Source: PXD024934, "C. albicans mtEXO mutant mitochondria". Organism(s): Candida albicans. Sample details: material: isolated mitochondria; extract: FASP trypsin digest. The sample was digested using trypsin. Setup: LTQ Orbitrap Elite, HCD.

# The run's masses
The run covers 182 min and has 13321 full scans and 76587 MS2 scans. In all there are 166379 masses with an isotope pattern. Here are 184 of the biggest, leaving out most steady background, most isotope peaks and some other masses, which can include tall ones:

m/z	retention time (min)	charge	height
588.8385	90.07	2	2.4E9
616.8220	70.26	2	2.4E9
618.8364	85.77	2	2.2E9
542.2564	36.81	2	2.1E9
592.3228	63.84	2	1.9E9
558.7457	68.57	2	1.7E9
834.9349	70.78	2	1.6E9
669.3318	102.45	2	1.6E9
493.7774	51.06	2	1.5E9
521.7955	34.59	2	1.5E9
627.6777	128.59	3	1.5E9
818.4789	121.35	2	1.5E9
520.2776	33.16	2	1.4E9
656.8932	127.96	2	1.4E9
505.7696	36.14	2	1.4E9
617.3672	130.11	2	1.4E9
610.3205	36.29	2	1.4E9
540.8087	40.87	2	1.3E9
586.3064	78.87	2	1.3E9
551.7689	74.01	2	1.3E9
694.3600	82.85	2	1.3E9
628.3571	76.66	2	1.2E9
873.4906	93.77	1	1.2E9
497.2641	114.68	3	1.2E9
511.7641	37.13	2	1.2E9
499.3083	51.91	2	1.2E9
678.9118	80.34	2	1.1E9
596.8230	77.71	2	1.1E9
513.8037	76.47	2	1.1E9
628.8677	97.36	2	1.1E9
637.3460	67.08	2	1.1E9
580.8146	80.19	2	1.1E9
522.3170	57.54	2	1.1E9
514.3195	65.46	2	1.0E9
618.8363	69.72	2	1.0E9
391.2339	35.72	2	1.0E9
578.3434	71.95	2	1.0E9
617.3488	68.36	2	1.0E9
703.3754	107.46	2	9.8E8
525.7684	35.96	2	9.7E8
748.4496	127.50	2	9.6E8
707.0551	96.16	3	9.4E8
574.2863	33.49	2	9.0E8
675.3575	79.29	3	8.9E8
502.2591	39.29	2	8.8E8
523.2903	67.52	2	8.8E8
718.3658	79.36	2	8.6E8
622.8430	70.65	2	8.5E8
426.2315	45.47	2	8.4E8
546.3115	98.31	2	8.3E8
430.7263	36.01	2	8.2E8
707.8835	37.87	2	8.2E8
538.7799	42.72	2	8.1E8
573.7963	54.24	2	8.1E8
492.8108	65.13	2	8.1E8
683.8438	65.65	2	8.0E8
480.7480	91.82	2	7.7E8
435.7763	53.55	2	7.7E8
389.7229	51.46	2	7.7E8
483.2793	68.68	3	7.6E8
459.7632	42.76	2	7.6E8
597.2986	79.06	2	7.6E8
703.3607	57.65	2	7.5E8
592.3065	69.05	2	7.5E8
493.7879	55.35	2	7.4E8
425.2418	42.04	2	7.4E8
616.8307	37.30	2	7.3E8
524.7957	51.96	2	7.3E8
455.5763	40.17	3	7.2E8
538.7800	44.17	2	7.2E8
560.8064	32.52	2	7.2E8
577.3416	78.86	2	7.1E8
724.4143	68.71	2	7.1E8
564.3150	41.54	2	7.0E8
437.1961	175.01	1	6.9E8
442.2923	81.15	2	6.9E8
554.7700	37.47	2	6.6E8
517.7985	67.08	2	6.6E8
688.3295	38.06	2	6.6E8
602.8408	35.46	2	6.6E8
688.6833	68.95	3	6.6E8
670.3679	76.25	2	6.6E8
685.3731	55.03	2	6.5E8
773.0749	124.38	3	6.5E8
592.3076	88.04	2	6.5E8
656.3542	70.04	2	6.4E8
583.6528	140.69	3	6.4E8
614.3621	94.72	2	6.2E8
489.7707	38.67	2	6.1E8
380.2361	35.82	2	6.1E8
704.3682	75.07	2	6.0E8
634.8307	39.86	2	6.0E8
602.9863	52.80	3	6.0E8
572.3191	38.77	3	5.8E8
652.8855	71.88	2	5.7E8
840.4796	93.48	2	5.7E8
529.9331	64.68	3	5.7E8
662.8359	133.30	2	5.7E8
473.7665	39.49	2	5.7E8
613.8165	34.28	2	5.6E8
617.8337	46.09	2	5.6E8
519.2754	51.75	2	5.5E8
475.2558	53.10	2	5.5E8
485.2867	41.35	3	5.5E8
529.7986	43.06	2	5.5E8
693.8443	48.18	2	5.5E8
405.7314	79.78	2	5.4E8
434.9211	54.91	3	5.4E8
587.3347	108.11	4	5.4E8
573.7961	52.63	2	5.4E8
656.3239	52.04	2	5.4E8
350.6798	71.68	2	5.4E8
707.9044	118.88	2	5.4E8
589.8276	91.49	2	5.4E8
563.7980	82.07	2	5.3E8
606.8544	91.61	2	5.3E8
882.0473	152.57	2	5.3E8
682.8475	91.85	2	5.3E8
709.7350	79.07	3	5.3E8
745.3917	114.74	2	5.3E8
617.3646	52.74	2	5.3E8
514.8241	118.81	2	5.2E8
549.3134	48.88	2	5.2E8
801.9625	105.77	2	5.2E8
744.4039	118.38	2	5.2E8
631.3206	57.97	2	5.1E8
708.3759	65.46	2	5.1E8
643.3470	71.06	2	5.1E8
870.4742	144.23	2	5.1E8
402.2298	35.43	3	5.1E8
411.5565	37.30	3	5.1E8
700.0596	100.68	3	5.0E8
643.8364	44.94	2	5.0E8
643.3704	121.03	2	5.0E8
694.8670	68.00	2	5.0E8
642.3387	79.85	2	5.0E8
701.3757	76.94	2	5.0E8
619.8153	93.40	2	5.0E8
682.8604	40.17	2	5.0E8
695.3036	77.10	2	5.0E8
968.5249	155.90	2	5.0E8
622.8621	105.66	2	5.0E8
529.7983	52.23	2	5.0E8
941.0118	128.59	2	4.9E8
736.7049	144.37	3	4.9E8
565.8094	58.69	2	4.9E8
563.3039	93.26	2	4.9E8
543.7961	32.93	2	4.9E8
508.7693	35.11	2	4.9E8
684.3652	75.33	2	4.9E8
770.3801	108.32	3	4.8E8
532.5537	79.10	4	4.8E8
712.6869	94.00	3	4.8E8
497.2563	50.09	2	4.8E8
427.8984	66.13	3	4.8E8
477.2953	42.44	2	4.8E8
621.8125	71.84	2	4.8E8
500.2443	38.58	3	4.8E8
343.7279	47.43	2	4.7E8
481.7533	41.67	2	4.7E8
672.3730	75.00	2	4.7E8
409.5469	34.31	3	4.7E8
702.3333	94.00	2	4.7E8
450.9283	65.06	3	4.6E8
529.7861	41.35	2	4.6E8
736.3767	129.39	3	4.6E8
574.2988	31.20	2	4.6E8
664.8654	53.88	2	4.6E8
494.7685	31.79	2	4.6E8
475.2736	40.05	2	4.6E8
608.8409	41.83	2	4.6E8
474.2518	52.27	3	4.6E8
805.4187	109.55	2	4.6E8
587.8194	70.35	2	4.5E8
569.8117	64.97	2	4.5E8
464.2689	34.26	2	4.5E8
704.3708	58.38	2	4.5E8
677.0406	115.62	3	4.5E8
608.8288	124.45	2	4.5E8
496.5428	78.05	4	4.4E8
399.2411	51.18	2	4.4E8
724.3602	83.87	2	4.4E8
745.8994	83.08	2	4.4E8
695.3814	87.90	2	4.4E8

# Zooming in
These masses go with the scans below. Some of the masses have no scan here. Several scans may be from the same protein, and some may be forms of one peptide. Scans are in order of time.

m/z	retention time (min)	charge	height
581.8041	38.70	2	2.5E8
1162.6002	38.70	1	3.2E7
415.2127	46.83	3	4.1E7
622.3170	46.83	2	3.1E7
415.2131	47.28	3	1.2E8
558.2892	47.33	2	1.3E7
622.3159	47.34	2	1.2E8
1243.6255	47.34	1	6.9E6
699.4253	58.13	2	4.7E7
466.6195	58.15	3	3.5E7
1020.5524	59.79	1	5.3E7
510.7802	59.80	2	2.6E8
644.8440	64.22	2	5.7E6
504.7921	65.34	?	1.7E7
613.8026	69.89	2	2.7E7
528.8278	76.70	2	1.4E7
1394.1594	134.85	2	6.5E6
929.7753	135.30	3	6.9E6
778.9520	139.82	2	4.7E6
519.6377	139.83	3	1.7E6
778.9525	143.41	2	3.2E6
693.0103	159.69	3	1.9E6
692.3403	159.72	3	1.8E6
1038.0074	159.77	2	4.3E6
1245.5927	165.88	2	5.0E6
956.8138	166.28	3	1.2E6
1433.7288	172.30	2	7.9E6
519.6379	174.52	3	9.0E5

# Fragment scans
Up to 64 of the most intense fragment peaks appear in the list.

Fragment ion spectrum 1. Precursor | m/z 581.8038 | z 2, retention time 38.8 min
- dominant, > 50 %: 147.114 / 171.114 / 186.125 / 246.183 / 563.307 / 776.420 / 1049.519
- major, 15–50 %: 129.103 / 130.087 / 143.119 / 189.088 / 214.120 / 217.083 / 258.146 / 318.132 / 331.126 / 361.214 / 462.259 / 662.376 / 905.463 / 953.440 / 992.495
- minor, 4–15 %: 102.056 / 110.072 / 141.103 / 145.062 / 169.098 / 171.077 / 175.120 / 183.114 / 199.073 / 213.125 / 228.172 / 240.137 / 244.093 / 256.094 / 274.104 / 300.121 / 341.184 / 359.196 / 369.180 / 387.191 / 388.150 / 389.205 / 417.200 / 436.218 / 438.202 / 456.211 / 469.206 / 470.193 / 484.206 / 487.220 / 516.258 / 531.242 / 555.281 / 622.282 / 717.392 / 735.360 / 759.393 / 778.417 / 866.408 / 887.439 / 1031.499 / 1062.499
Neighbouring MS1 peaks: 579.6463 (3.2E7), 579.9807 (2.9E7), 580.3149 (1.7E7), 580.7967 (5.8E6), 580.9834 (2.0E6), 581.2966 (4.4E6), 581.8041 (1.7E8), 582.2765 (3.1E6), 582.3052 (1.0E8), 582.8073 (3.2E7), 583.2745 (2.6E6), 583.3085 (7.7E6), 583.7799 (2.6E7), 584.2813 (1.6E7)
Potential peptides: {"LGSENVTTDVK": "near certain"}
Marked peaks: y5 563.307 | y2 246.183 | b2 171.114 | y10 1049.519 | y7 776.420 | y1 147.114 | int. NV-CO 186.125 | y6 662.376 | y9 992.495 | y1-H2O 129.103 | y4 462.259 | int. SE 217.083 | int. NV 214.120 | a2 143.119 | y1-NH3 130.087 | int. SE-CO 189.088 | int. TTD 318.132 | b3 258.146 | y8 905.463 | y3 361.214 | int. SEN 331.126 | b3-H2O 240.137 | int. VTTD 417.200 | b5-NH3 484.206 | imm(E) 102.056 | int. GS 145.062 | y10-H2O++ 516.258 | int. SE-H2O 199.073 | b4-H2O 369.180 | int. GSE-H2O 256.094 | y10-H2O 1031.499 | y2-H2O 228.172 | int. TTD-H2O 300.121 | int. EN 244.093 | int. GSE 274.104 | y7-NH3 759.393 | a4 359.196 | b4 387.191 | int. GSEN 388.150

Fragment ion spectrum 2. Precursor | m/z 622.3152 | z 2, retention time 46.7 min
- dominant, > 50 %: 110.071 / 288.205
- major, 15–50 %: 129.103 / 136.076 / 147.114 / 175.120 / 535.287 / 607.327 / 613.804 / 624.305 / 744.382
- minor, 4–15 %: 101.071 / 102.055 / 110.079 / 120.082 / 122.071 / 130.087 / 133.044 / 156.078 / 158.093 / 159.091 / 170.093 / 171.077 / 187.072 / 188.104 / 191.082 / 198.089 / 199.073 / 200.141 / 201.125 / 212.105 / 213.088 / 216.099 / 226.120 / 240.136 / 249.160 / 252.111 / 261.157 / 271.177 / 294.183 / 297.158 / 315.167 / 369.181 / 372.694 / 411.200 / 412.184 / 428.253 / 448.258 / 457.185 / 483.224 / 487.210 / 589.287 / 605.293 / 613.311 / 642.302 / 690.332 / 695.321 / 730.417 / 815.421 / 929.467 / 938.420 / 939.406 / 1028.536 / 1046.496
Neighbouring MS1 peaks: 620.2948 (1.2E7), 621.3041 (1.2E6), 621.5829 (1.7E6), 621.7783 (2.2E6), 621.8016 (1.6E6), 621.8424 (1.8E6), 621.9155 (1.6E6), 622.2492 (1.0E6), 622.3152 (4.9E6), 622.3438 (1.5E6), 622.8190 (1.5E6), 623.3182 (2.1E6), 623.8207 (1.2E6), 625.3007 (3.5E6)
Potential peptides: {"QSVNAHGFDIR": "near certain"}
Marked peaks: y2 288.205 | imm(H) 110.071 | y1 175.120 | y5 607.327 | y6 744.382 | prec-NH3++ 613.804 | y8 929.467 | imm(F) 120.082 | b2-H2O 198.089 | a1 101.071 | b9-NH3 939.406 | prec-H2O++ 613.311 | b2 216.099 | y7 815.421 | b3-H2O 297.158 | int. HGFD 457.185 | y1-NH3 158.093 | b9-H2O 938.420 | b5-NH3 483.224 | b4-NH3 412.184 | y6++ 372.694 | y9 1028.536 | b2-NH3 199.073 | b3 315.167 | a2 188.104 | y2-NH3 271.177 | b4-H2O 411.200

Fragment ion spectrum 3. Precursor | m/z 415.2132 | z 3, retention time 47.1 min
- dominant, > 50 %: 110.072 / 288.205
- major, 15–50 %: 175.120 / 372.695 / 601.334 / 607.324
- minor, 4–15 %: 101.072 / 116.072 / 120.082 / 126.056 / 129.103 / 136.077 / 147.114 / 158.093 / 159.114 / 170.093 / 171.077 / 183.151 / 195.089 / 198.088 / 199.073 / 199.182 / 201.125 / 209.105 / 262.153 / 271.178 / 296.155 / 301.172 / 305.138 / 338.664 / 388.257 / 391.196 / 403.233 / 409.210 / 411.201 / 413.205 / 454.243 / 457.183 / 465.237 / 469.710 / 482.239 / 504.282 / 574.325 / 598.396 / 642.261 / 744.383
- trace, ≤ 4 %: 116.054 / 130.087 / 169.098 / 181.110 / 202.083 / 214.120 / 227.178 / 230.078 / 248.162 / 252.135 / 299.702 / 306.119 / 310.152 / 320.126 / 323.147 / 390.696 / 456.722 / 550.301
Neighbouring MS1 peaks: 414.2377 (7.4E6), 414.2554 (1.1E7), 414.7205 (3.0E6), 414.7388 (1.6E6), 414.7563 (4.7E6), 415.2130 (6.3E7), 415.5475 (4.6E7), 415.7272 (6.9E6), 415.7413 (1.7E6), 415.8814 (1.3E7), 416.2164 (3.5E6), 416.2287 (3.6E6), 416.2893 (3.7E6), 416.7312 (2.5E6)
The same neutral mass as scan 2, at another charge and at about the same time. The peaks in common include that scan's y1, y2, y5, y6 and y6++.
Potential peptides: {"QSVNAHGFDIR": "near certain"}
Marked peaks: y2 288.205 | imm(H) 110.072 | y5 607.324 | y1 175.120 | y6++ 372.695 | b5-H2O 482.239 | int. HGFD 457.183 | b4-H2O 411.201 | y1-NH3 158.093 | imm(F) 120.082 | y6 744.383 | a1 101.072 | b2-H2O 198.088 | int. AH 209.105 | y8++ 465.237 | prec-H2O+++ 409.210 | y2-NH3 271.178 | b2-NH3 199.073 | b9-H2O++ 469.710 | int. HG 195.089 | y3 403.233 | b7-H2O++ 338.664 | int. GFD 320.126 | y8-NH3++ 456.722 | int. VN 214.120 | b6-H2O++ 310.152 | int. NAH 323.147 | y4 550.301 | int. AH-CO 181.110

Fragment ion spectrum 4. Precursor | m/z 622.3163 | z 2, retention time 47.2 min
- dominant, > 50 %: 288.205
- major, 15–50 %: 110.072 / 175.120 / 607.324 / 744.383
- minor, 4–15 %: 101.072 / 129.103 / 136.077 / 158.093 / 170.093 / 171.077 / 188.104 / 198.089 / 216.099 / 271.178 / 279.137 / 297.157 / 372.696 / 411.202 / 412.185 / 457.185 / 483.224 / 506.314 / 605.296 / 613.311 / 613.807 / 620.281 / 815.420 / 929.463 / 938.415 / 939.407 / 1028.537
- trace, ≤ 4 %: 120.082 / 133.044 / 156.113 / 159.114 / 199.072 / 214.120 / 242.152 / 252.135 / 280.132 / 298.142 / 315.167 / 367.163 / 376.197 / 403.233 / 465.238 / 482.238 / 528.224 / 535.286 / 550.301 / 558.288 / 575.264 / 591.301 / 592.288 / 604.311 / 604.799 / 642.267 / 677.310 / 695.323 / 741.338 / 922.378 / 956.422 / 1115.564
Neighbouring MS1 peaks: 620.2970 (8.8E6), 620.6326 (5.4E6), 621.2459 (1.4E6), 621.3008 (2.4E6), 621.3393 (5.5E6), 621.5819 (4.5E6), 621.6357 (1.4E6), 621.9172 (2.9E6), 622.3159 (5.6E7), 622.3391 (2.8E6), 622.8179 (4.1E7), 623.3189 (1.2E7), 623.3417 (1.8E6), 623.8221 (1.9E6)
The same neutral mass as scan 3, in a different charge state and at about the same time. The peaks in common include that scan's y1, y2, y3, y4, y5, y6, y6++ and y8++.
Potential peptides: {"QSVNAHGFDIR": "near certain"}
Marked peaks: y2 288.205 | y1 175.120 | y5 607.324 | y6 744.383 | imm(H) 110.072 | prec-NH3++ 613.807 | y8 929.463 | b9-NH3 939.407 | y7 815.420 | b2-H2O 198.089 | prec-H2O++ 613.311 | int. HGFD 457.185 | b2 216.099 | b5-NH3 483.224 | b3-H2O 297.157 | b9-H2O 938.415 | y9 1028.537 | b4-NH3 412.185 | a1 101.072 | y1-NH3 158.093 | y6++ 372.696 | a2 188.104 | b6-NH3 620.281 | y2-NH3 271.178 | b4-H2O 411.202 | int. VN 214.120 | b5-H2O 482.238 | b9 956.422 | b2-NH3 199.072 | y10++ 558.288 | y8++ 465.238 | b3 315.167 | imm(F) 120.082 | y10 1115.564 | b3-NH3 298.142 | y4 550.301 | b7-NH3 677.310 | y3 403.233

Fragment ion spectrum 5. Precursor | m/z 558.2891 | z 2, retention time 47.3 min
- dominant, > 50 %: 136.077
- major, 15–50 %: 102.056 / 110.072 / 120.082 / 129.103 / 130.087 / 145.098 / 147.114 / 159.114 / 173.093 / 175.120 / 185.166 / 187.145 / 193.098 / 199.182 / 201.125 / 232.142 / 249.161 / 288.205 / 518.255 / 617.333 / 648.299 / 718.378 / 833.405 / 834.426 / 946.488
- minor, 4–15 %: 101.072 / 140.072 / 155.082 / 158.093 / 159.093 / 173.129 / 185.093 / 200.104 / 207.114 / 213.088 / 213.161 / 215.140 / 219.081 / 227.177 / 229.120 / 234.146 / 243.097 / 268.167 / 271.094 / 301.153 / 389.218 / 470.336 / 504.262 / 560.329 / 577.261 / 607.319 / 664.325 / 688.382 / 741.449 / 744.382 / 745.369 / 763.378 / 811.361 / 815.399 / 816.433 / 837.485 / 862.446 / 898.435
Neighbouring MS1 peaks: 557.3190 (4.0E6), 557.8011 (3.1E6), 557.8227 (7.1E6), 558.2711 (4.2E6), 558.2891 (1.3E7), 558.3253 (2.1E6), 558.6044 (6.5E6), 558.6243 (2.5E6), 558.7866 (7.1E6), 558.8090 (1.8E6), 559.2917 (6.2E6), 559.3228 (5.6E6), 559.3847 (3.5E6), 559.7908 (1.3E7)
Relative to scan 2, the neutral mass is about 128.05 Da lighter. Shared peaks include that scan's y1, y2, y5 and y6.
Potential peptides: {"SVNAHGFDIR": "toss-up"}
Marked peaks: y2 288.205 | y1 175.120 | imm(H) 110.072 | imm(F) 120.082 | a2 159.114 | b3 301.153 | y6 744.382 | y5 607.319 | y1-NH3 158.093

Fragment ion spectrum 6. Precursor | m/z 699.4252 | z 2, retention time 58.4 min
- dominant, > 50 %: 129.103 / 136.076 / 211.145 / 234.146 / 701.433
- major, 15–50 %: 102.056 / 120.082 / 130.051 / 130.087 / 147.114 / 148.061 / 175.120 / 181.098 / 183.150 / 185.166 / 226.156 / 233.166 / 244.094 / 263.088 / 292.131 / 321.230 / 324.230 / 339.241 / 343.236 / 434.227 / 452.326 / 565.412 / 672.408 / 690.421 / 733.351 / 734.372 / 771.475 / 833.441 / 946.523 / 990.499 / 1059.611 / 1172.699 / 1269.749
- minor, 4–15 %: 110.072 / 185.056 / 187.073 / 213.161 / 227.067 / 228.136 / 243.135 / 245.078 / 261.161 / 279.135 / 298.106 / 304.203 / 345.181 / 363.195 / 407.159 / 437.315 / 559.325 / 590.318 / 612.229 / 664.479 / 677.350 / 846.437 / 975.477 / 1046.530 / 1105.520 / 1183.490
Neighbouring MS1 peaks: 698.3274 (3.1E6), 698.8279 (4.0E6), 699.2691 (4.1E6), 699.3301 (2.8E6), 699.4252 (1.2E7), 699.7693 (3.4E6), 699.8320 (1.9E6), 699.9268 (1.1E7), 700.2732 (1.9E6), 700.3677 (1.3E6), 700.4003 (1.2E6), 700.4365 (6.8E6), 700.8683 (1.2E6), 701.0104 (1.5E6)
Potential peptides: {"KPLIIVGSGVAESK": "near certain"}
Marked peaks: y1-H2O 129.103 | y2 234.146 | y8 734.372 | y9 833.441 | y10 946.523 | int. PLI 324.230 | imm(E) 102.056 | b4 452.326 | y1 147.114 | b3-H2O 321.230 | b3 339.241 | b2 226.156 | y11 1059.611 | prec-H2O++ 690.421 | y4 434.227 | b5 565.412 | y1-NH3 130.087 | y13 1269.749 | y12 1172.699 | int. PLII 437.315 | y3-H2O 345.181 | b6 664.479 | int. GVA 228.136 | y7 677.350 | y6 590.318

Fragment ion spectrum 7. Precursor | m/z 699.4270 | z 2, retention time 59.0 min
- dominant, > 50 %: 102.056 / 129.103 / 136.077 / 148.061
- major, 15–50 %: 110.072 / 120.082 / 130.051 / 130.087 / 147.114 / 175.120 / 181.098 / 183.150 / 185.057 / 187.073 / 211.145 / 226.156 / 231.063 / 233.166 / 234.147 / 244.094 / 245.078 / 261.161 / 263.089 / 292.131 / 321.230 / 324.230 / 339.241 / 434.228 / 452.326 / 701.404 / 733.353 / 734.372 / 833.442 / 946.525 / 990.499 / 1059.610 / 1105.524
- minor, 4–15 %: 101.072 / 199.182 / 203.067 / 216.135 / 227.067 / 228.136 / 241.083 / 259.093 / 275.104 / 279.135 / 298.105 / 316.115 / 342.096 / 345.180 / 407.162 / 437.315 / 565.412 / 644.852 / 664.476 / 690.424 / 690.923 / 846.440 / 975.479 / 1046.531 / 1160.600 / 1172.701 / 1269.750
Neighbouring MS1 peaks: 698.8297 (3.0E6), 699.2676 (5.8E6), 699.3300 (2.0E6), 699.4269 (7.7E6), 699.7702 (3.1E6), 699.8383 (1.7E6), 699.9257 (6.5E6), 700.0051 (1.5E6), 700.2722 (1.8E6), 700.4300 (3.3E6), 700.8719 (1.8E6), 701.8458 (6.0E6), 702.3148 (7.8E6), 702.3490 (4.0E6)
Same precursor as scan 6. Shared peaks include scan 6's y2, y4, y8, y9, y10, y11, y12 and y13.
Potential peptides: {"KPLIIVGSGVAESK": "near certain"}
Marked peaks: y1-H2O 129.103 | imm(E) 102.056 | y2 234.147 | y8 734.372 | y9 833.442 | y10 946.525 | y1 147.114 | int. PLI 324.230 | b3 339.241 | b4 452.326 | b3-H2O 321.230 | b2 226.156 | y11 1059.610 | y4 434.228 | y1-NH3 130.087 | prec-H2O++ M+1 690.923 | b5 565.412 | y13 1269.750 | int. GVA 228.136 | prec-H2O++ 690.424 | y3-H2O 345.180 | y12 1172.701 | int. PLII 437.315 | b6 664.476 | y2-H2O 216.135

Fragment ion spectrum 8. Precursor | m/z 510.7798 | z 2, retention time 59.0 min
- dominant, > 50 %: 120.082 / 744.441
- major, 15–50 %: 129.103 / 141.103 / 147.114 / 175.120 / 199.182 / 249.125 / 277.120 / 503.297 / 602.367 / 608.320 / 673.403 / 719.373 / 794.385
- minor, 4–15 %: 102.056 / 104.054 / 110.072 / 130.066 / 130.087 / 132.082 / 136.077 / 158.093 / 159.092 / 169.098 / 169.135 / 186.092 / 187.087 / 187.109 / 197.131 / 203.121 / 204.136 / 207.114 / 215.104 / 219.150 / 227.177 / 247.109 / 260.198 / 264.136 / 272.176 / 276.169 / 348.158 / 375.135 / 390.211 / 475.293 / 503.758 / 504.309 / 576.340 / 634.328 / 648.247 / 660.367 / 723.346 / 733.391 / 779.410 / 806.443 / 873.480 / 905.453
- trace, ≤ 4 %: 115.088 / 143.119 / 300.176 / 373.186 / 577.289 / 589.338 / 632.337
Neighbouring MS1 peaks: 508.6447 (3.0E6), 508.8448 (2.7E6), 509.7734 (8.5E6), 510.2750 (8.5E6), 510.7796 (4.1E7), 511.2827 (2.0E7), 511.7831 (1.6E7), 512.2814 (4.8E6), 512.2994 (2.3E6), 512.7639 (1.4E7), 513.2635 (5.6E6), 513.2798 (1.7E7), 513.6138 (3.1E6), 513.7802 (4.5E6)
Potential peptides: {"FEAAVLNTR": "near certain"}
Marked peaks: imm(F) 120.082 | y7 744.441 | a2 249.125 | b2 277.120 | y4 503.297 | y1 175.120 | y6 673.403 | y5 602.367 | b3 348.158 | y8 873.480 | imm(E) 102.056 | y2 276.169 | y1-NH3 158.093 | y3 390.211 | y3-NH3 373.186

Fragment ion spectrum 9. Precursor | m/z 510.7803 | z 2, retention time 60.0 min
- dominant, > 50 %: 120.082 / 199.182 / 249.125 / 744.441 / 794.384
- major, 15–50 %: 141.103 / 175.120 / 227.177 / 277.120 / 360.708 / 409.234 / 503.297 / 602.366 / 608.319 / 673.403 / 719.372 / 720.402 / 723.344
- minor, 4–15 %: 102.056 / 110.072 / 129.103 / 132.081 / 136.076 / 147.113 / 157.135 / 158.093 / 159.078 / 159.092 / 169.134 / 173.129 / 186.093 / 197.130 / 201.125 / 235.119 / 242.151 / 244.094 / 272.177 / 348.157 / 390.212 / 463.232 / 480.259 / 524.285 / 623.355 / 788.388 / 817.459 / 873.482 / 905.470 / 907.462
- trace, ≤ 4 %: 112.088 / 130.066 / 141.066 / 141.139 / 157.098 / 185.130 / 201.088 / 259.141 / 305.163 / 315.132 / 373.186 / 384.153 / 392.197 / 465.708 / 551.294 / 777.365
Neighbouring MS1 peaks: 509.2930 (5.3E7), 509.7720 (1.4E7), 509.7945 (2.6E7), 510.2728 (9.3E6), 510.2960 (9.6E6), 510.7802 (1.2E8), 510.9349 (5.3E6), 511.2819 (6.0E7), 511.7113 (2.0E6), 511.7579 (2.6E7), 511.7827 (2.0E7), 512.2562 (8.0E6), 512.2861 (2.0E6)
The same precursor as scan 8. The peaks in common include scan 8's b3, y1, y3, y4, y5, y6, y7 and y8.
Potential peptides: {"FEAAVLNTR": "near certain"}
Marked peaks: imm(F) 120.082 | y7 744.441 | a2 249.125 | b2 277.120 | y4 503.297 | y1 175.120 | y6 673.403 | y5 602.366 | b3 348.157 | imm(E) 102.056 | y8 873.482 | y3 390.212 | y1-NH3 158.093 | int. AAV 242.151 | imm(R-NH3) 112.088 | y3-NH3 373.186 | y2-NH3 259.141
Likely also present: LIADGAASFR/2 at m/z 510.78, with b2 227.177 | y4 480.259 | y5 551.294 | y6 608.319 | y7 723.344 | y8 794.384

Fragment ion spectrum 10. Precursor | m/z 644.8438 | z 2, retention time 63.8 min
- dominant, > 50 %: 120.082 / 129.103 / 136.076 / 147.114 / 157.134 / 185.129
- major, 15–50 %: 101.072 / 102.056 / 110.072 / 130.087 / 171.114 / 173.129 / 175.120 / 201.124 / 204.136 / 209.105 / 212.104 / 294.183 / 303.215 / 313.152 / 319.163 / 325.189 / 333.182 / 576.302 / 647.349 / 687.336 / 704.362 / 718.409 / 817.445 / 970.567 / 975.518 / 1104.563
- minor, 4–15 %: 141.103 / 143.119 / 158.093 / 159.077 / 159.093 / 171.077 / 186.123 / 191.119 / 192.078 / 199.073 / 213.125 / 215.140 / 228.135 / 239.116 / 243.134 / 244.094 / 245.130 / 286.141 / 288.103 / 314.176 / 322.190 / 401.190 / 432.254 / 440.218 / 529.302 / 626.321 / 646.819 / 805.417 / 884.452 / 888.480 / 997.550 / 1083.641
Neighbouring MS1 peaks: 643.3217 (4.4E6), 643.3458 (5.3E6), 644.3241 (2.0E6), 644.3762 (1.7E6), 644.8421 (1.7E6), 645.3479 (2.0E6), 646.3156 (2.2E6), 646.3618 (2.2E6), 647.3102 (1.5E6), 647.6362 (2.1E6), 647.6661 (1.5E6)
Potential peptides: {"ALESALQGSVGEK": "near certain"}
Marked peaks: a2 157.134 | y1-H2O 129.103 | b2 185.129 | y1 147.114 | y6 576.302 | y10 975.518 | y1-NH3 130.087 | y8 817.445 | y7 704.362 | y11 1104.563 | imm(E) 102.056 | y7-NH3 687.336 | imm(Q) 101.072 | y3 333.182 | int. VGE 286.141 | y9 888.480 | b3 314.176

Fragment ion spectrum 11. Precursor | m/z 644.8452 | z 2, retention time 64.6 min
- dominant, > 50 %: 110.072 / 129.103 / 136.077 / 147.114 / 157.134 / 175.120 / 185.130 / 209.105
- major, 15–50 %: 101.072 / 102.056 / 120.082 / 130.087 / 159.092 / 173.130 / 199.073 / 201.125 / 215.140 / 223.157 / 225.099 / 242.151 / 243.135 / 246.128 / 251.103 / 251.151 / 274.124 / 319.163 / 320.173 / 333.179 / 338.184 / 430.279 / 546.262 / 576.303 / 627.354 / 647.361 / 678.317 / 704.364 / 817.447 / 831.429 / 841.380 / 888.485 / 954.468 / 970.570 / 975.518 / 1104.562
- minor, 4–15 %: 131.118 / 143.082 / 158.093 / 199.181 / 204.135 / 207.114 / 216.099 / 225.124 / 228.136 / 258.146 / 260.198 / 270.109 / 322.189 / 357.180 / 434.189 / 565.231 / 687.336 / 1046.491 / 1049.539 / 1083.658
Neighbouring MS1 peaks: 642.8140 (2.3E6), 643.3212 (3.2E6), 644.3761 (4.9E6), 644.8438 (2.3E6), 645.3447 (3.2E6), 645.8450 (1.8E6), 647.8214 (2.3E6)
The same precursor as scan 10. The peaks in common include that scan's y1, y3, y6, y7, y8, y9, y10 and y11.
Potential peptides: {"ALESALQGSVGEK": "near certain"}
Marked peaks: y1-H2O 129.103 | a2 157.134 | y1 147.114 | b2 185.130 | y6 576.303 | y1-NH3 130.087 | y8 817.447 | y10 975.518 | imm(E) 102.056 | y11 1104.562 | y7 704.364 | imm(Q) 101.072 | y3 333.179 | y9 888.485 | y7-NH3 687.336 | y2-H2O 258.146

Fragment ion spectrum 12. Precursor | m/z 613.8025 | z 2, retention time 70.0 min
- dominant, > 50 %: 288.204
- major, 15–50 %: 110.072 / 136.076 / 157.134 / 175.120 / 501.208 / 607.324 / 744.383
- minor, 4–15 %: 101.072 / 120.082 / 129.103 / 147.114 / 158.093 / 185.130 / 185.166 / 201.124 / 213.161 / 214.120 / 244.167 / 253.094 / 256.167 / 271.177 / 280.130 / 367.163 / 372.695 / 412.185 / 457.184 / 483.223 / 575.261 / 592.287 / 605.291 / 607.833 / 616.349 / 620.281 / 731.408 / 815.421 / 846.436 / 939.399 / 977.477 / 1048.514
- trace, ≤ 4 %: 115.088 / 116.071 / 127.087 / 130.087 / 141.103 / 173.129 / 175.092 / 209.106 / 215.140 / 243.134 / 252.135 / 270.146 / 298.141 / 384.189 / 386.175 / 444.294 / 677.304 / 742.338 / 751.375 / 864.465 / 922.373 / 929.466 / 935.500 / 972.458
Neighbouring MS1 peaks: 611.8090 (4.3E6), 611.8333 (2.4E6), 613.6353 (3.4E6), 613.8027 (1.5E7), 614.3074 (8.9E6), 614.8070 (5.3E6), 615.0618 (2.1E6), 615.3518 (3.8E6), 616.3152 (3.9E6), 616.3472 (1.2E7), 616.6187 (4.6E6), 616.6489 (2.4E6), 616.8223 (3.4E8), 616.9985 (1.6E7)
Against scan 2, the neutral mass is about 17.03 Da lighter. Shared peaks include scan 2's y1, y2, y5, y6, y6++, y7 and y8. Shifted by that mass: scan 2's b3 to 298.141.
Potential peptides: {"[Gln->pyro-Glu]-QSVNAHGFDIR": "near certain"}
Marked peaks: y2 288.204 | imm(H) 110.072 | y1 175.120 | y5 607.324 | y6 744.383 | b9 939.399 | b4 412.185 | int. HGFD 457.184 | b5 483.223 | y6++ 372.695 | y7 815.421 | imm(F) 120.082 | int. VN 214.120 | b6 620.281 | a6 592.287 | y1-NH3 158.093 | imm(Q) 101.072 | prec-NH3++ 605.291 | y2-NH3 271.177 | b3-H2O 280.130 | y8 929.466 | b3 298.141 | b9-NH3 922.373 | b7 677.304 | a4 384.189 | int. AH 209.106 | a3 270.146

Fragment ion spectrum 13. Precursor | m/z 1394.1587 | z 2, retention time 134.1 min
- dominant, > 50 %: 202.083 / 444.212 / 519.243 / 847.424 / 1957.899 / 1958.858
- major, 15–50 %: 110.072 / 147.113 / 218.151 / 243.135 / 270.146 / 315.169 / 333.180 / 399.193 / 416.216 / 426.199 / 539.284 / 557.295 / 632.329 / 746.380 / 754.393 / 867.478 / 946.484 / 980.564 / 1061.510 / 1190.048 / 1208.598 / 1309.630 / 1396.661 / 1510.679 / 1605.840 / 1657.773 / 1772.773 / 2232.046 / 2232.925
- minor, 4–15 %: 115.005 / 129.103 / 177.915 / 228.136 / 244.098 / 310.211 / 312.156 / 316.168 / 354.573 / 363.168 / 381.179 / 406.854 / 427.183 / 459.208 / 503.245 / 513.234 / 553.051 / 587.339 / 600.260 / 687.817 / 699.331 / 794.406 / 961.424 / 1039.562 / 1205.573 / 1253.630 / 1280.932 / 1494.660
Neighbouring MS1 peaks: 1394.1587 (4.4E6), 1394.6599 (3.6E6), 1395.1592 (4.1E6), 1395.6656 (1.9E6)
Potential peptides: {"SNLEISSVGQDFNSTFDVTNLGEDAK": "near certain"}
Marked peaks: y8 847.424 | b2 202.083 | b4 444.212 | y5 519.243 | y18 1957.899 | b3 315.169 | y7 746.380 | y9 946.484 | y10 1061.510 | int. LE 243.135 | b5 557.295 | y6 632.329 | y13 1396.661 | y2 218.151 | b4-H2O 426.199 | y12 1309.630 | y16 1772.773 | a4 416.216 | y15 1657.773 | y11 1208.598 | y3 333.180 | y14 1510.679 | y1 147.113 | b5-H2O 539.284 | int. NL 228.136 | b4-NH3 427.183 | y1-H2O 129.103

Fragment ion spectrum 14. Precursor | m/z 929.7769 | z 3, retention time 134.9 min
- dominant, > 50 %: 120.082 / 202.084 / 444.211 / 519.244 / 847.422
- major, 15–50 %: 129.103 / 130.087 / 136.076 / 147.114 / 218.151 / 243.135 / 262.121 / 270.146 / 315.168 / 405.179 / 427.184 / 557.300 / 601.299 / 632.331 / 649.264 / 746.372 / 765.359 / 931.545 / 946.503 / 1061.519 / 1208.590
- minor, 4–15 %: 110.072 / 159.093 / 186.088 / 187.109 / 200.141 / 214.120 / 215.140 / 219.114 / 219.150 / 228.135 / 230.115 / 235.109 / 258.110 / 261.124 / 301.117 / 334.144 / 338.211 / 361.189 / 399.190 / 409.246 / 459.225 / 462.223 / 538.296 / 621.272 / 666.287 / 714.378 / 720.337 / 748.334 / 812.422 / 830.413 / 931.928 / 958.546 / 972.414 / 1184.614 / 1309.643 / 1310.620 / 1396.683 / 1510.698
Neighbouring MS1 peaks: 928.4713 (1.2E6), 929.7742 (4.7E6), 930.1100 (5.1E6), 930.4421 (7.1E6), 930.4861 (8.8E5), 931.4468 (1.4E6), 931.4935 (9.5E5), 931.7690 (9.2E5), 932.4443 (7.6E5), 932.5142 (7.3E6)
The same neutral mass as scan 13, in a different charge state. Shared peaks include scan 13's y6, y7, y8, y10, y11, y12, y13 and y14.
Potential peptides: {"SNLEISSVGQDFNSTFDVTNLGEDAK": "near certain"}
Marked peaks: imm(F) 120.082 | b2 202.084 | y5 519.244 | b4 444.211 | y8 847.422 | b3 315.168 | y10 1061.519 | y1-H2O 129.103 | y11 1208.590 | y7 746.372 | y6 632.331 | y1 147.114 | int. LE 243.135 | y2 218.151 | int. FN 262.121 | b5 557.300 | y1-NH3 130.087 | b4-NH3 427.184 | int. GQ 186.088 | int. GQD 301.117 | y13 1396.683 | int. LE-CO 215.140 | y12 1309.643 | y2-H2O 200.141 | int. SV 187.109 | y14 1510.698 | int. NL 228.135 | b8-H2O 812.422 | y4 462.223

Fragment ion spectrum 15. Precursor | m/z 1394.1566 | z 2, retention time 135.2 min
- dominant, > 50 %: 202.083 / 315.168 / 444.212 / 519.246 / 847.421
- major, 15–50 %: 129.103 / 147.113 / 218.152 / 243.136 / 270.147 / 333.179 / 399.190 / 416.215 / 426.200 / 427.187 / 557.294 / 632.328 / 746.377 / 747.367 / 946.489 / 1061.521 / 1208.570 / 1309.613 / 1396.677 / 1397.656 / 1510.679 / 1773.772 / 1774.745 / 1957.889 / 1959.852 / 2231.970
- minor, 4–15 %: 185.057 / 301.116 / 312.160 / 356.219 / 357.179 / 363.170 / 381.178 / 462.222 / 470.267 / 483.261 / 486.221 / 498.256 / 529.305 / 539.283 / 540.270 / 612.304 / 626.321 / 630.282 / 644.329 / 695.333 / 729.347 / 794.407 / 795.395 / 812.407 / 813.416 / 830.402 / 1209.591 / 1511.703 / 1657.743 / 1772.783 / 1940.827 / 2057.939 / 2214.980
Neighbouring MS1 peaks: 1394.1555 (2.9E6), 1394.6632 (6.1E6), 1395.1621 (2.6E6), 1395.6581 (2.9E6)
Same precursor as scan 13. Recurring here: that scan's y6, y7, y8, y9, y10, y13, y16 and y18.
Potential peptides: {"SNLEISSVGQDFNSTFDVTNLGEDAK": "near certain"}
Marked peaks: b4 444.212 | b2 202.083 | b3 315.168 | y8 847.421 | y5 519.246 | y18 1957.889 | y9 946.489 | y7 746.377 | y2 218.152 | y6 632.328 | int. LE 243.136 | b5 557.294 | y13 1396.677 | y10 1061.521 | y3 333.179 | y11 1208.570 | b4-NH3 427.187 | b4-H2O 426.200 | y16 M+1 1773.772 | y1 147.113 | a4 416.215 | y1-H2O 129.103 | y16 1772.783 | y8-NH3 830.402 | int. GQD 301.116 | b5-H2O 539.283 | b5-NH3 540.270 | int. NLE 357.179 | b8-NH3 813.416 | b8-H2O 812.407 | b6 644.329 | b2-NH3 185.057 | y4 462.222 | b6-H2O 626.321 | int. LEI 356.219 | y7-NH3 729.347 | int. NLEI 470.267

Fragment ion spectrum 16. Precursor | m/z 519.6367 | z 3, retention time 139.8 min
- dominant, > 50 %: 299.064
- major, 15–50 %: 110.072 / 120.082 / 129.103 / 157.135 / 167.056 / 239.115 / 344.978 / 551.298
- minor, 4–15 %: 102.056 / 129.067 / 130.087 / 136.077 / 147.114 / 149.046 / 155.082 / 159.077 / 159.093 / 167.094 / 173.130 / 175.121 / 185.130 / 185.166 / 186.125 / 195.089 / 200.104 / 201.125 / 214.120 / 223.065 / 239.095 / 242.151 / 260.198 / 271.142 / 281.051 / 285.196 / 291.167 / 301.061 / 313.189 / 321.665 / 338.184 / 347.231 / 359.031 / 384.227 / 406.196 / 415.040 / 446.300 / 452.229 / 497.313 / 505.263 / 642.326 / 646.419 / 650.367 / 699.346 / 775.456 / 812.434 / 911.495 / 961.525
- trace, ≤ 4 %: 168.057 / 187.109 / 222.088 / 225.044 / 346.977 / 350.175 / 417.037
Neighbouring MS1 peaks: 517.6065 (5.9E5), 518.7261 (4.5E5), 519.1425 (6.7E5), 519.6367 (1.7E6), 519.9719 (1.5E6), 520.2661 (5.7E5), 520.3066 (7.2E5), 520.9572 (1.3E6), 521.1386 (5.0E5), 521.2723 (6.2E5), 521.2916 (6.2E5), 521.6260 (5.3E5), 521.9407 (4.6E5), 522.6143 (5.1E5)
Potential peptides: {"AIAGALVDAESLVSLK": "near certain"}
Marked peaks: a2 157.135 | y1-H2O 129.103 | y1 147.114 | b4 313.189 | y3 347.231 | b2 185.130 | y6 646.419 | b5 384.227 | int. AGA 200.104 | imm(E) 102.056 | y1-NH3 130.087 | y9 961.525 | y4 446.300 | b10 911.495 | a4 285.196 | y2 260.198 | y7 775.456 | int. IAG 242.151 | b6 497.313

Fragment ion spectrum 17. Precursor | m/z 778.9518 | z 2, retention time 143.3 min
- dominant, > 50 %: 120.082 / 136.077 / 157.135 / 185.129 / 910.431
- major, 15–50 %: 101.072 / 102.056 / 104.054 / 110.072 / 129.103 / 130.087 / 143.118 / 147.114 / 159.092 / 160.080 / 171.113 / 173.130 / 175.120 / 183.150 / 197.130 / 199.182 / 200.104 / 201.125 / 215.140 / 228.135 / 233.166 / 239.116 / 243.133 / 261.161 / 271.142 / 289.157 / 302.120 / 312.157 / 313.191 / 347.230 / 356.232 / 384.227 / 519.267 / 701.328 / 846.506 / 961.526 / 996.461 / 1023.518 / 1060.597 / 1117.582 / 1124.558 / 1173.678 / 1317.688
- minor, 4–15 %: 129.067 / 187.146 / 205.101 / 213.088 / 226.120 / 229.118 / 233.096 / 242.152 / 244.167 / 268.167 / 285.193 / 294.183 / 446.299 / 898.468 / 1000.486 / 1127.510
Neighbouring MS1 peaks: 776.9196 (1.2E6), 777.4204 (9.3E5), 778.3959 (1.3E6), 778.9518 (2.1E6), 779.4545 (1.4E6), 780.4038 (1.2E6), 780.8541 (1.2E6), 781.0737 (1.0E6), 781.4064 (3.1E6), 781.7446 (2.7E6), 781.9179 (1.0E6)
Same neutral mass as scan 16, at another charge, but 3 min later. Recurring here: scan 16's b2, b4, b5, y1, y3, y4 and y9.
Potential peptides: {"AIAGALVDAESLVSLK": "near certain"}
Marked peaks: a2 157.135 | b2 185.129 | y1-H2O 129.103 | y1 147.114 | y9 961.526 | y10 1060.597 | int. AGA 200.104 | b4 313.191 | b5 384.227 | y1-NH3 130.087 | y3 347.230 | a5 356.232 | imm(E) 102.056 | y11 1173.678 | y8 846.506 | int. IAG 242.152 | a4 285.193 | y4 446.299

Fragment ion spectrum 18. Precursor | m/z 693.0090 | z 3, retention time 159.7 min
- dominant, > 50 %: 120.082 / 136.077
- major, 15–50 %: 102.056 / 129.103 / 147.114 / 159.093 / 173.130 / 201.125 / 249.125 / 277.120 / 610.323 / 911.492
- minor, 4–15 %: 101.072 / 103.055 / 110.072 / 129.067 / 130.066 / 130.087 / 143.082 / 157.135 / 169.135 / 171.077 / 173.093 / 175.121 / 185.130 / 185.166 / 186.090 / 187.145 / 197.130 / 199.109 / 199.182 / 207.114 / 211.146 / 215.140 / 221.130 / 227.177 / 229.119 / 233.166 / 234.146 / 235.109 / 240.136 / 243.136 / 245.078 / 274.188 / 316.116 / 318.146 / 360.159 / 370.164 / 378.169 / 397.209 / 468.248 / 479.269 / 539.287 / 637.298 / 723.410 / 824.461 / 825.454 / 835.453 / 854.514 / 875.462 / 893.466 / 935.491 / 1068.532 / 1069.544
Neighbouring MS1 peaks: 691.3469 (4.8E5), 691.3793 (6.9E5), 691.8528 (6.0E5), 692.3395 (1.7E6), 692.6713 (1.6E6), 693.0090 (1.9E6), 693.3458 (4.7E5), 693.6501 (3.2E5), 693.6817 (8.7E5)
Potential peptides: {"FETATWDEALSTIAAAYSK selected as M+2": "near certain"}
Marked peaks: imm(F) 120.082 | imm(Y) 136.077 | int. LS-CO 173.130 | int. LS 201.125 | y6 610.323 | y1-H2O 129.103 | a2 249.125 | y1 147.114 | imm(E) 102.056 | imm(W) 159.093 | b2 277.120 | y9 911.492 | y2 234.146 | int. TI 215.140 | int. TI-CO 187.145 | y5 539.287 | y3 397.209 | y1-NH3 130.087 | y7 723.410 | int. TI-H2O 197.130 | y8 824.461 | int. AL-CO 157.135 | int. AY 235.109 | y4 468.248 | b3-H2O 360.159 | int. DE 245.078 | int. TA 173.093 | int. AY-CO 207.114 | int. AA 143.082 | y3++ 199.109 | int. DEA 316.116 | b3 378.169 | int. AL 185.130

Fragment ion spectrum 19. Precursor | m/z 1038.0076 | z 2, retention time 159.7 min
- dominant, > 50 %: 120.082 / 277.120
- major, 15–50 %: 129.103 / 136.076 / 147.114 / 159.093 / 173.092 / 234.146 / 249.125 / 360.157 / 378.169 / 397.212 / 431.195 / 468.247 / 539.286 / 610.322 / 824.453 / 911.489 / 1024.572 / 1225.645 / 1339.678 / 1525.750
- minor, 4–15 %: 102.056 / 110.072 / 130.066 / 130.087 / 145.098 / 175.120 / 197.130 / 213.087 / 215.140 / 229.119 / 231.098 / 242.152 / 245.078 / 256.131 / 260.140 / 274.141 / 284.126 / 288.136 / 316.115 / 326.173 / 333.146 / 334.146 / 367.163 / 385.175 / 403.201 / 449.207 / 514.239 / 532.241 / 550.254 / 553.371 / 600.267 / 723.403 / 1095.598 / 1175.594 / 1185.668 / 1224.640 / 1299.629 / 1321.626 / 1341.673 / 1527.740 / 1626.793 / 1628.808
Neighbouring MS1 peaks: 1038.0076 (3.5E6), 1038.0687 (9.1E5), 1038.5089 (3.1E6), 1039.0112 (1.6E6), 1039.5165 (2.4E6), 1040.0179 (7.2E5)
Potential peptides: {"FETATWDEALSTIAAAYSK": "near certain"}
Marked peaks: imm(F) 120.082 | b2 277.120 | y9 911.489 | y6 610.322 | a2 249.125 | b3 378.169 | y4 468.247 | y2 234.146 | b3-H2O 360.157 | y3 397.212 | y13 1339.678 | imm(W) 159.093 | y1-H2O 129.103 | y5 539.286 | y14 1525.750 | imm(Y) 136.076 | y10 1024.572 | y8 824.453 | y1 147.114 | int. TA 173.092 | b4-H2O 431.195 | y12 M+1 1225.645 | y11 1095.598 | y12 1224.640 | int. TAT-H2O 256.131 | int. DEA 316.115 | y1-NH3 130.087 | y7 723.403 | y15 1626.793 | int. TAT 274.141 | int. DE 245.078 | imm(E) 102.056 | int. TA-CO 145.098 | int. TI-H2O 197.130 | int. TW-CO 260.140 | int. TW 288.136 | b5-H2O 532.241 | int. ET-H2O 213.087 | b4 449.207 | b5 550.254 | int. ET 231.098 | int. TI 215.140

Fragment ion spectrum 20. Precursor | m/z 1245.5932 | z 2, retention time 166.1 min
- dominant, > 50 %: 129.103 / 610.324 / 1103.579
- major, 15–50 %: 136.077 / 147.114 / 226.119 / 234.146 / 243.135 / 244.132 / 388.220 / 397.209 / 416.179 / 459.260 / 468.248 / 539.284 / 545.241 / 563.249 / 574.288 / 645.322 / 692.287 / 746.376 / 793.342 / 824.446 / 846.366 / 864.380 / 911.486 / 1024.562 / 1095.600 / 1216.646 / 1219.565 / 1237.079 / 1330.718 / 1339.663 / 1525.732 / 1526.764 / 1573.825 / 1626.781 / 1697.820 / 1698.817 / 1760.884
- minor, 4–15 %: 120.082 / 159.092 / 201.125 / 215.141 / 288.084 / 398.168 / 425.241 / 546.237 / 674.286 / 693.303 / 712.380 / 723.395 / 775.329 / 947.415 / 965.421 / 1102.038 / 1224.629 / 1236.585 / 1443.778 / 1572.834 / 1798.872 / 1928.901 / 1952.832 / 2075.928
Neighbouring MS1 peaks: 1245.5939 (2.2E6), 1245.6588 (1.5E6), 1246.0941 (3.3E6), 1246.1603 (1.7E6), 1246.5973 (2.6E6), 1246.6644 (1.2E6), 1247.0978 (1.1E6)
Compared with scan 19, the neutral mass is about 415.17 Da heavier. Shared peaks include scan 19's y8, y9, y10, y11, y12, y13, y14 and y15. Moved by the same mass: that scan's b2 to 692.287 (b6 here), b3 to 793.342 (b7 here), b4 to 864.380 (b8 here), b5 to 965.421 (b9 here).
Potential peptides: {"N[Deamidated]GDKFETATWDEALSTIAAAYSK": "near certain"}
Marked peaks: y1-H2O 129.103 | y6 610.324 | y2 234.146 | b5 563.249 | y3 397.209 | y4 468.248 | y5 539.284 | b6 692.287 | b5-H2O 545.241 | b4 416.179 | y13 1339.663 | b8 864.380 | y9 911.486 | y15 1626.781 | imm(Y) 136.077 | y10 1024.562 | y1 147.114 | prec-NH3++ 1237.079 | y16 M+1 1698.817 | b7 793.342 | y11 1095.600 | b8-H2O 846.366 | y14 1525.732 | y8 824.446 | y16 1697.820 | b3 288.084 | y7 723.395 | y17 1798.872 | y20++ 1102.038 | b7-H2O 775.329 | y12 1224.629 | b4-H2O 398.168 | int. TI 215.141 | b9 965.421 | b20-H2O 2075.928 | int. LS 201.125 | imm(F) 120.082 | prec-H2O++ 1236.585 | b9-H2O 947.415 | b6-H2O 674.286 | imm(W) 159.092

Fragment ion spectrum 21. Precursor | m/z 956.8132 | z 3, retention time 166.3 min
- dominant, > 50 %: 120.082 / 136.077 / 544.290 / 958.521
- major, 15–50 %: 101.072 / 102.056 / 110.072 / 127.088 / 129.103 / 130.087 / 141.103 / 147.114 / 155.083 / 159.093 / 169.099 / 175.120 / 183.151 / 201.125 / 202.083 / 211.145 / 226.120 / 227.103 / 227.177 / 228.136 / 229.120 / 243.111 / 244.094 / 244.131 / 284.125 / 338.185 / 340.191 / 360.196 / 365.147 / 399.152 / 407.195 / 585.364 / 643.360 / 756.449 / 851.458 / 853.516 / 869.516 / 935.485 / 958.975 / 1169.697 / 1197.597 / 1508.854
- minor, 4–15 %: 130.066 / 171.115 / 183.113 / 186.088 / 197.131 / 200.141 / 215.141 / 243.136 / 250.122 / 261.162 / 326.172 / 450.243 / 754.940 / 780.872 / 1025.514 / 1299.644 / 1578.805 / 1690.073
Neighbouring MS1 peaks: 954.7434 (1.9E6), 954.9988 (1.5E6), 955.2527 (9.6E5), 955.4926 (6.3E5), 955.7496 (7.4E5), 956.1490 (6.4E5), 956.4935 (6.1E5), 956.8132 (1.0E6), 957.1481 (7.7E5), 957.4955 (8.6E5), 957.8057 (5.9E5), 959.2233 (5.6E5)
Potential peptides: {"SNYIFN[Deamidated]STIDGIEDADQILLVGTNPR selected as M+2": "toss-up", "SNYIFNSTIDGIEDADQ[Deamidated]ILLVGTNPR selected as M+2": "long shot"}
Marked peaks (best match): imm(Y) 136.077 | imm(F) 120.082 | y5 544.290 | b2 202.083 | y1 175.120 | y8 869.516 | y6 643.360 | b3 365.147 | imm(Q) 101.072 | y7 756.449 | y4++ 244.131 | imm(E) 102.056

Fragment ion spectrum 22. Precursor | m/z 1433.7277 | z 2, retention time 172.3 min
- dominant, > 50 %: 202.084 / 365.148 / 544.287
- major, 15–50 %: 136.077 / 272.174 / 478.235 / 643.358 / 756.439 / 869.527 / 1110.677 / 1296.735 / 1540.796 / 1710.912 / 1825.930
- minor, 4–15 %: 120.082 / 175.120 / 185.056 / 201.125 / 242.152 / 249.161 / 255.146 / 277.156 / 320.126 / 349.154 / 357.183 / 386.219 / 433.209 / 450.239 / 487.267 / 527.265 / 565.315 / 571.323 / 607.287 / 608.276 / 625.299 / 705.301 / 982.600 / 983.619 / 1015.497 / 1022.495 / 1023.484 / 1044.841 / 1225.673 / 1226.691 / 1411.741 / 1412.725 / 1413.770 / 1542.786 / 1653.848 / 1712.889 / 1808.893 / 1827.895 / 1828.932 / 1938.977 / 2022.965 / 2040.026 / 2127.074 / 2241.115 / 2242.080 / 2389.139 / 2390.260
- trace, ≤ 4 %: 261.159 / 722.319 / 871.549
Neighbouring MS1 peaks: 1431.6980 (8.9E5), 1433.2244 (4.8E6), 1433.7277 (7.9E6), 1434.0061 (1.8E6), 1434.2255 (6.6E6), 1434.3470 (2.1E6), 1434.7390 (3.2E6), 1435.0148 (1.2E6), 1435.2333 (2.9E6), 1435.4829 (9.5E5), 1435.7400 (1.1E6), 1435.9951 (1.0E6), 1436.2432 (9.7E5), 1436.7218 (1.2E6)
Potential peptides: {"SNYIFNSTIDGIEDADQILLVGTNPR selected as M+1": "near certain"}
Marked peaks: y5 544.287 | b3 365.148 | b2 202.084 | y6 643.358 | y7 756.439 | y8 869.527 | y17 1825.930 | y16 1710.912 | y14 1540.796 | y2 272.174 | imm(Y) 136.077 | y10 1110.677 | y12 1296.735 | b4 478.235 | y13 1411.741 | y18 1938.977 | y11 1225.673 | y2-NH3 255.146 | y9 982.600 | y19 2040.026 | y1 175.120 | imm(F) 120.082 | y20 2127.074 | b5 625.299 | y15 1653.848 | y3 386.219 | int. YI-CO 249.161 | y4 487.267 | int. QI 242.152 | y21 2241.115 | a4 450.239 | int. FNS 349.154 | y5-NH3 527.265 | int. YI 277.156 | b9-H2O 1022.495 | b5-NH3 608.276 | y17-NH3 1808.893 | b5-H2O 607.287 | b2-NH3 185.056 | b9-NH3 1023.484 | int. IF 261.159 | b6-NH3 722.319

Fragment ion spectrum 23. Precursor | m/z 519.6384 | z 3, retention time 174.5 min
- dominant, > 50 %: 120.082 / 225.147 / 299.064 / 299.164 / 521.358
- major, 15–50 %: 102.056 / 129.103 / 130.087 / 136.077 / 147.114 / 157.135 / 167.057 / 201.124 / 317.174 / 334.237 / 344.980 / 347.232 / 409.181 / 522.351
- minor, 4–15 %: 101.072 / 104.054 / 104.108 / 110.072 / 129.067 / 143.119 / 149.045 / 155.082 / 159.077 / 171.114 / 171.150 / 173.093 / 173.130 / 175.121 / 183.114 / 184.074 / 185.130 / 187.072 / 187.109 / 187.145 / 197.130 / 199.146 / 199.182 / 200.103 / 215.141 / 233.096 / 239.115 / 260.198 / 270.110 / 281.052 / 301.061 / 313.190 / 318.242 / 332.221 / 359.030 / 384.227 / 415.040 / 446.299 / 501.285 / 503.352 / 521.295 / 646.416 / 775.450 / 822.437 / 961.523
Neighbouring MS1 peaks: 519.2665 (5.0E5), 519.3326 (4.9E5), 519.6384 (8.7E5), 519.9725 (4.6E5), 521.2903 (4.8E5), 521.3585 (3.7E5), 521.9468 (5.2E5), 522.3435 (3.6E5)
The same neutral mass as scan 17, in a different charge state, but 31 min later. Recurring here: scan 17's b2, b4, b5, y1, y3, y4 and y9.
Potential peptides: {"AIAGALVDAESLVSLK": "near certain"}
Marked peaks: a2 157.135 | y1-H2O 129.103 | y1 147.114 | imm(E) 102.056 | y3 347.232 | y1-NH3 130.087 | b2 185.130 | b4 313.190 | b5 384.227 | y6 646.416 | y2 260.198 | y4-NH3++ 215.141 | y4 446.299 | y7 775.450 | y9 961.523

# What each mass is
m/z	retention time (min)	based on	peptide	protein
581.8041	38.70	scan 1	LGSENVTTDVK	CAALFM_CR10140WA
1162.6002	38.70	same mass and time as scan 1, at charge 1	LGSENVTTDVK	CAALFM_CR10140WA
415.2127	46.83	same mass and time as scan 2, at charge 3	QSVNAHGFDIR	CAALFM_CR10140WA
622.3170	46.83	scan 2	QSVNAHGFDIR	CAALFM_CR10140WA
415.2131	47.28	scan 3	QSVNAHGFDIR	CAALFM_CR10140WA
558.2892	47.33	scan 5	SVNAHGFDIR (uncertain)	CAALFM_CR10140WA, if the peptide is right
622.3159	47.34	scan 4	QSVNAHGFDIR	CAALFM_CR10140WA
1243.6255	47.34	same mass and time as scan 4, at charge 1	QSVNAHGFDIR	CAALFM_CR10140WA
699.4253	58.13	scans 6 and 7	KPLIIVGSGVAESK	CAALFM_CR10140WA
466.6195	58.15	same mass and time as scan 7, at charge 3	KPLIIVGSGVAESK	CAALFM_CR10140WA
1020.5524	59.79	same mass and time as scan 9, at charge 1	FEAAVLNTR	CAALFM_CR10140WA
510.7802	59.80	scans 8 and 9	FEAAVLNTR	CAALFM_CR10140WA
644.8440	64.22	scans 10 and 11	ALESALQGSVGEK	CAALFM_CR10140WA
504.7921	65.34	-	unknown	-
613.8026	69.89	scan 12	[Gln->pyro-Glu]-QSVNAHGFDIR	CAALFM_CR10140WA
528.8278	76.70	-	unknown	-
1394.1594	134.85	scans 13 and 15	SNLEISSVGQDFNSTFDVTNLGEDAK	CAALFM_CR10140WA
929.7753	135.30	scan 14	SNLEISSVGQDFNSTFDVTNLGEDAK	CAALFM_CR10140WA
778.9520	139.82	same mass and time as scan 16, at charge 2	AIAGALVDAESLVSLK	CAALFM_CR10140WA
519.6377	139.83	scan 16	AIAGALVDAESLVSLK	CAALFM_CR10140WA
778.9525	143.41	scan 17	AIAGALVDAESLVSLK	CAALFM_CR10140WA
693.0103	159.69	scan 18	FETATWDEALSTIAAAYSK selected as M+2	CAALFM_CR10140WA
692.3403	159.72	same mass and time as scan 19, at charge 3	FETATWDEALSTIAAAYSK	CAALFM_CR10140WA
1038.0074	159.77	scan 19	FETATWDEALSTIAAAYSK	CAALFM_CR10140WA
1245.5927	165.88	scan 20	N[Deamidated]GDKFETATWDEALSTIAAAYSK	CAALFM_CR10140WA
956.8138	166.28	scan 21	SNYIFN[Deamidated]STIDGIEDADQILLVGTNPR selected as M+2 (uncertain)	CAALFM_CR10140WA, if the peptide is right
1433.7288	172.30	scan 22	SNYIFNSTIDGIEDADQILLVGTNPR selected as M+1	CAALFM_CR10140WA
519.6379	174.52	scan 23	AIAGALVDAESLVSLK	CAALFM_CR10140WA

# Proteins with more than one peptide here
- Scans 1, 2, 3, 4, 6, 7, 8, 9, 10, 11, 12, 13, 14, 15, 16, 17, 18, 19, 20, 22 and 23: 10 peptides of NADH-ubiquinone oxidoreductase 78 kDa subunit, mitochondrial (CAALFM_CR10140WA, A0A1D8PU51). These scans cover residues 305-327, 337-352, 358-414, 422-460 and 466-479 of its 720 residues. Scans 5 and 21 may belong here too.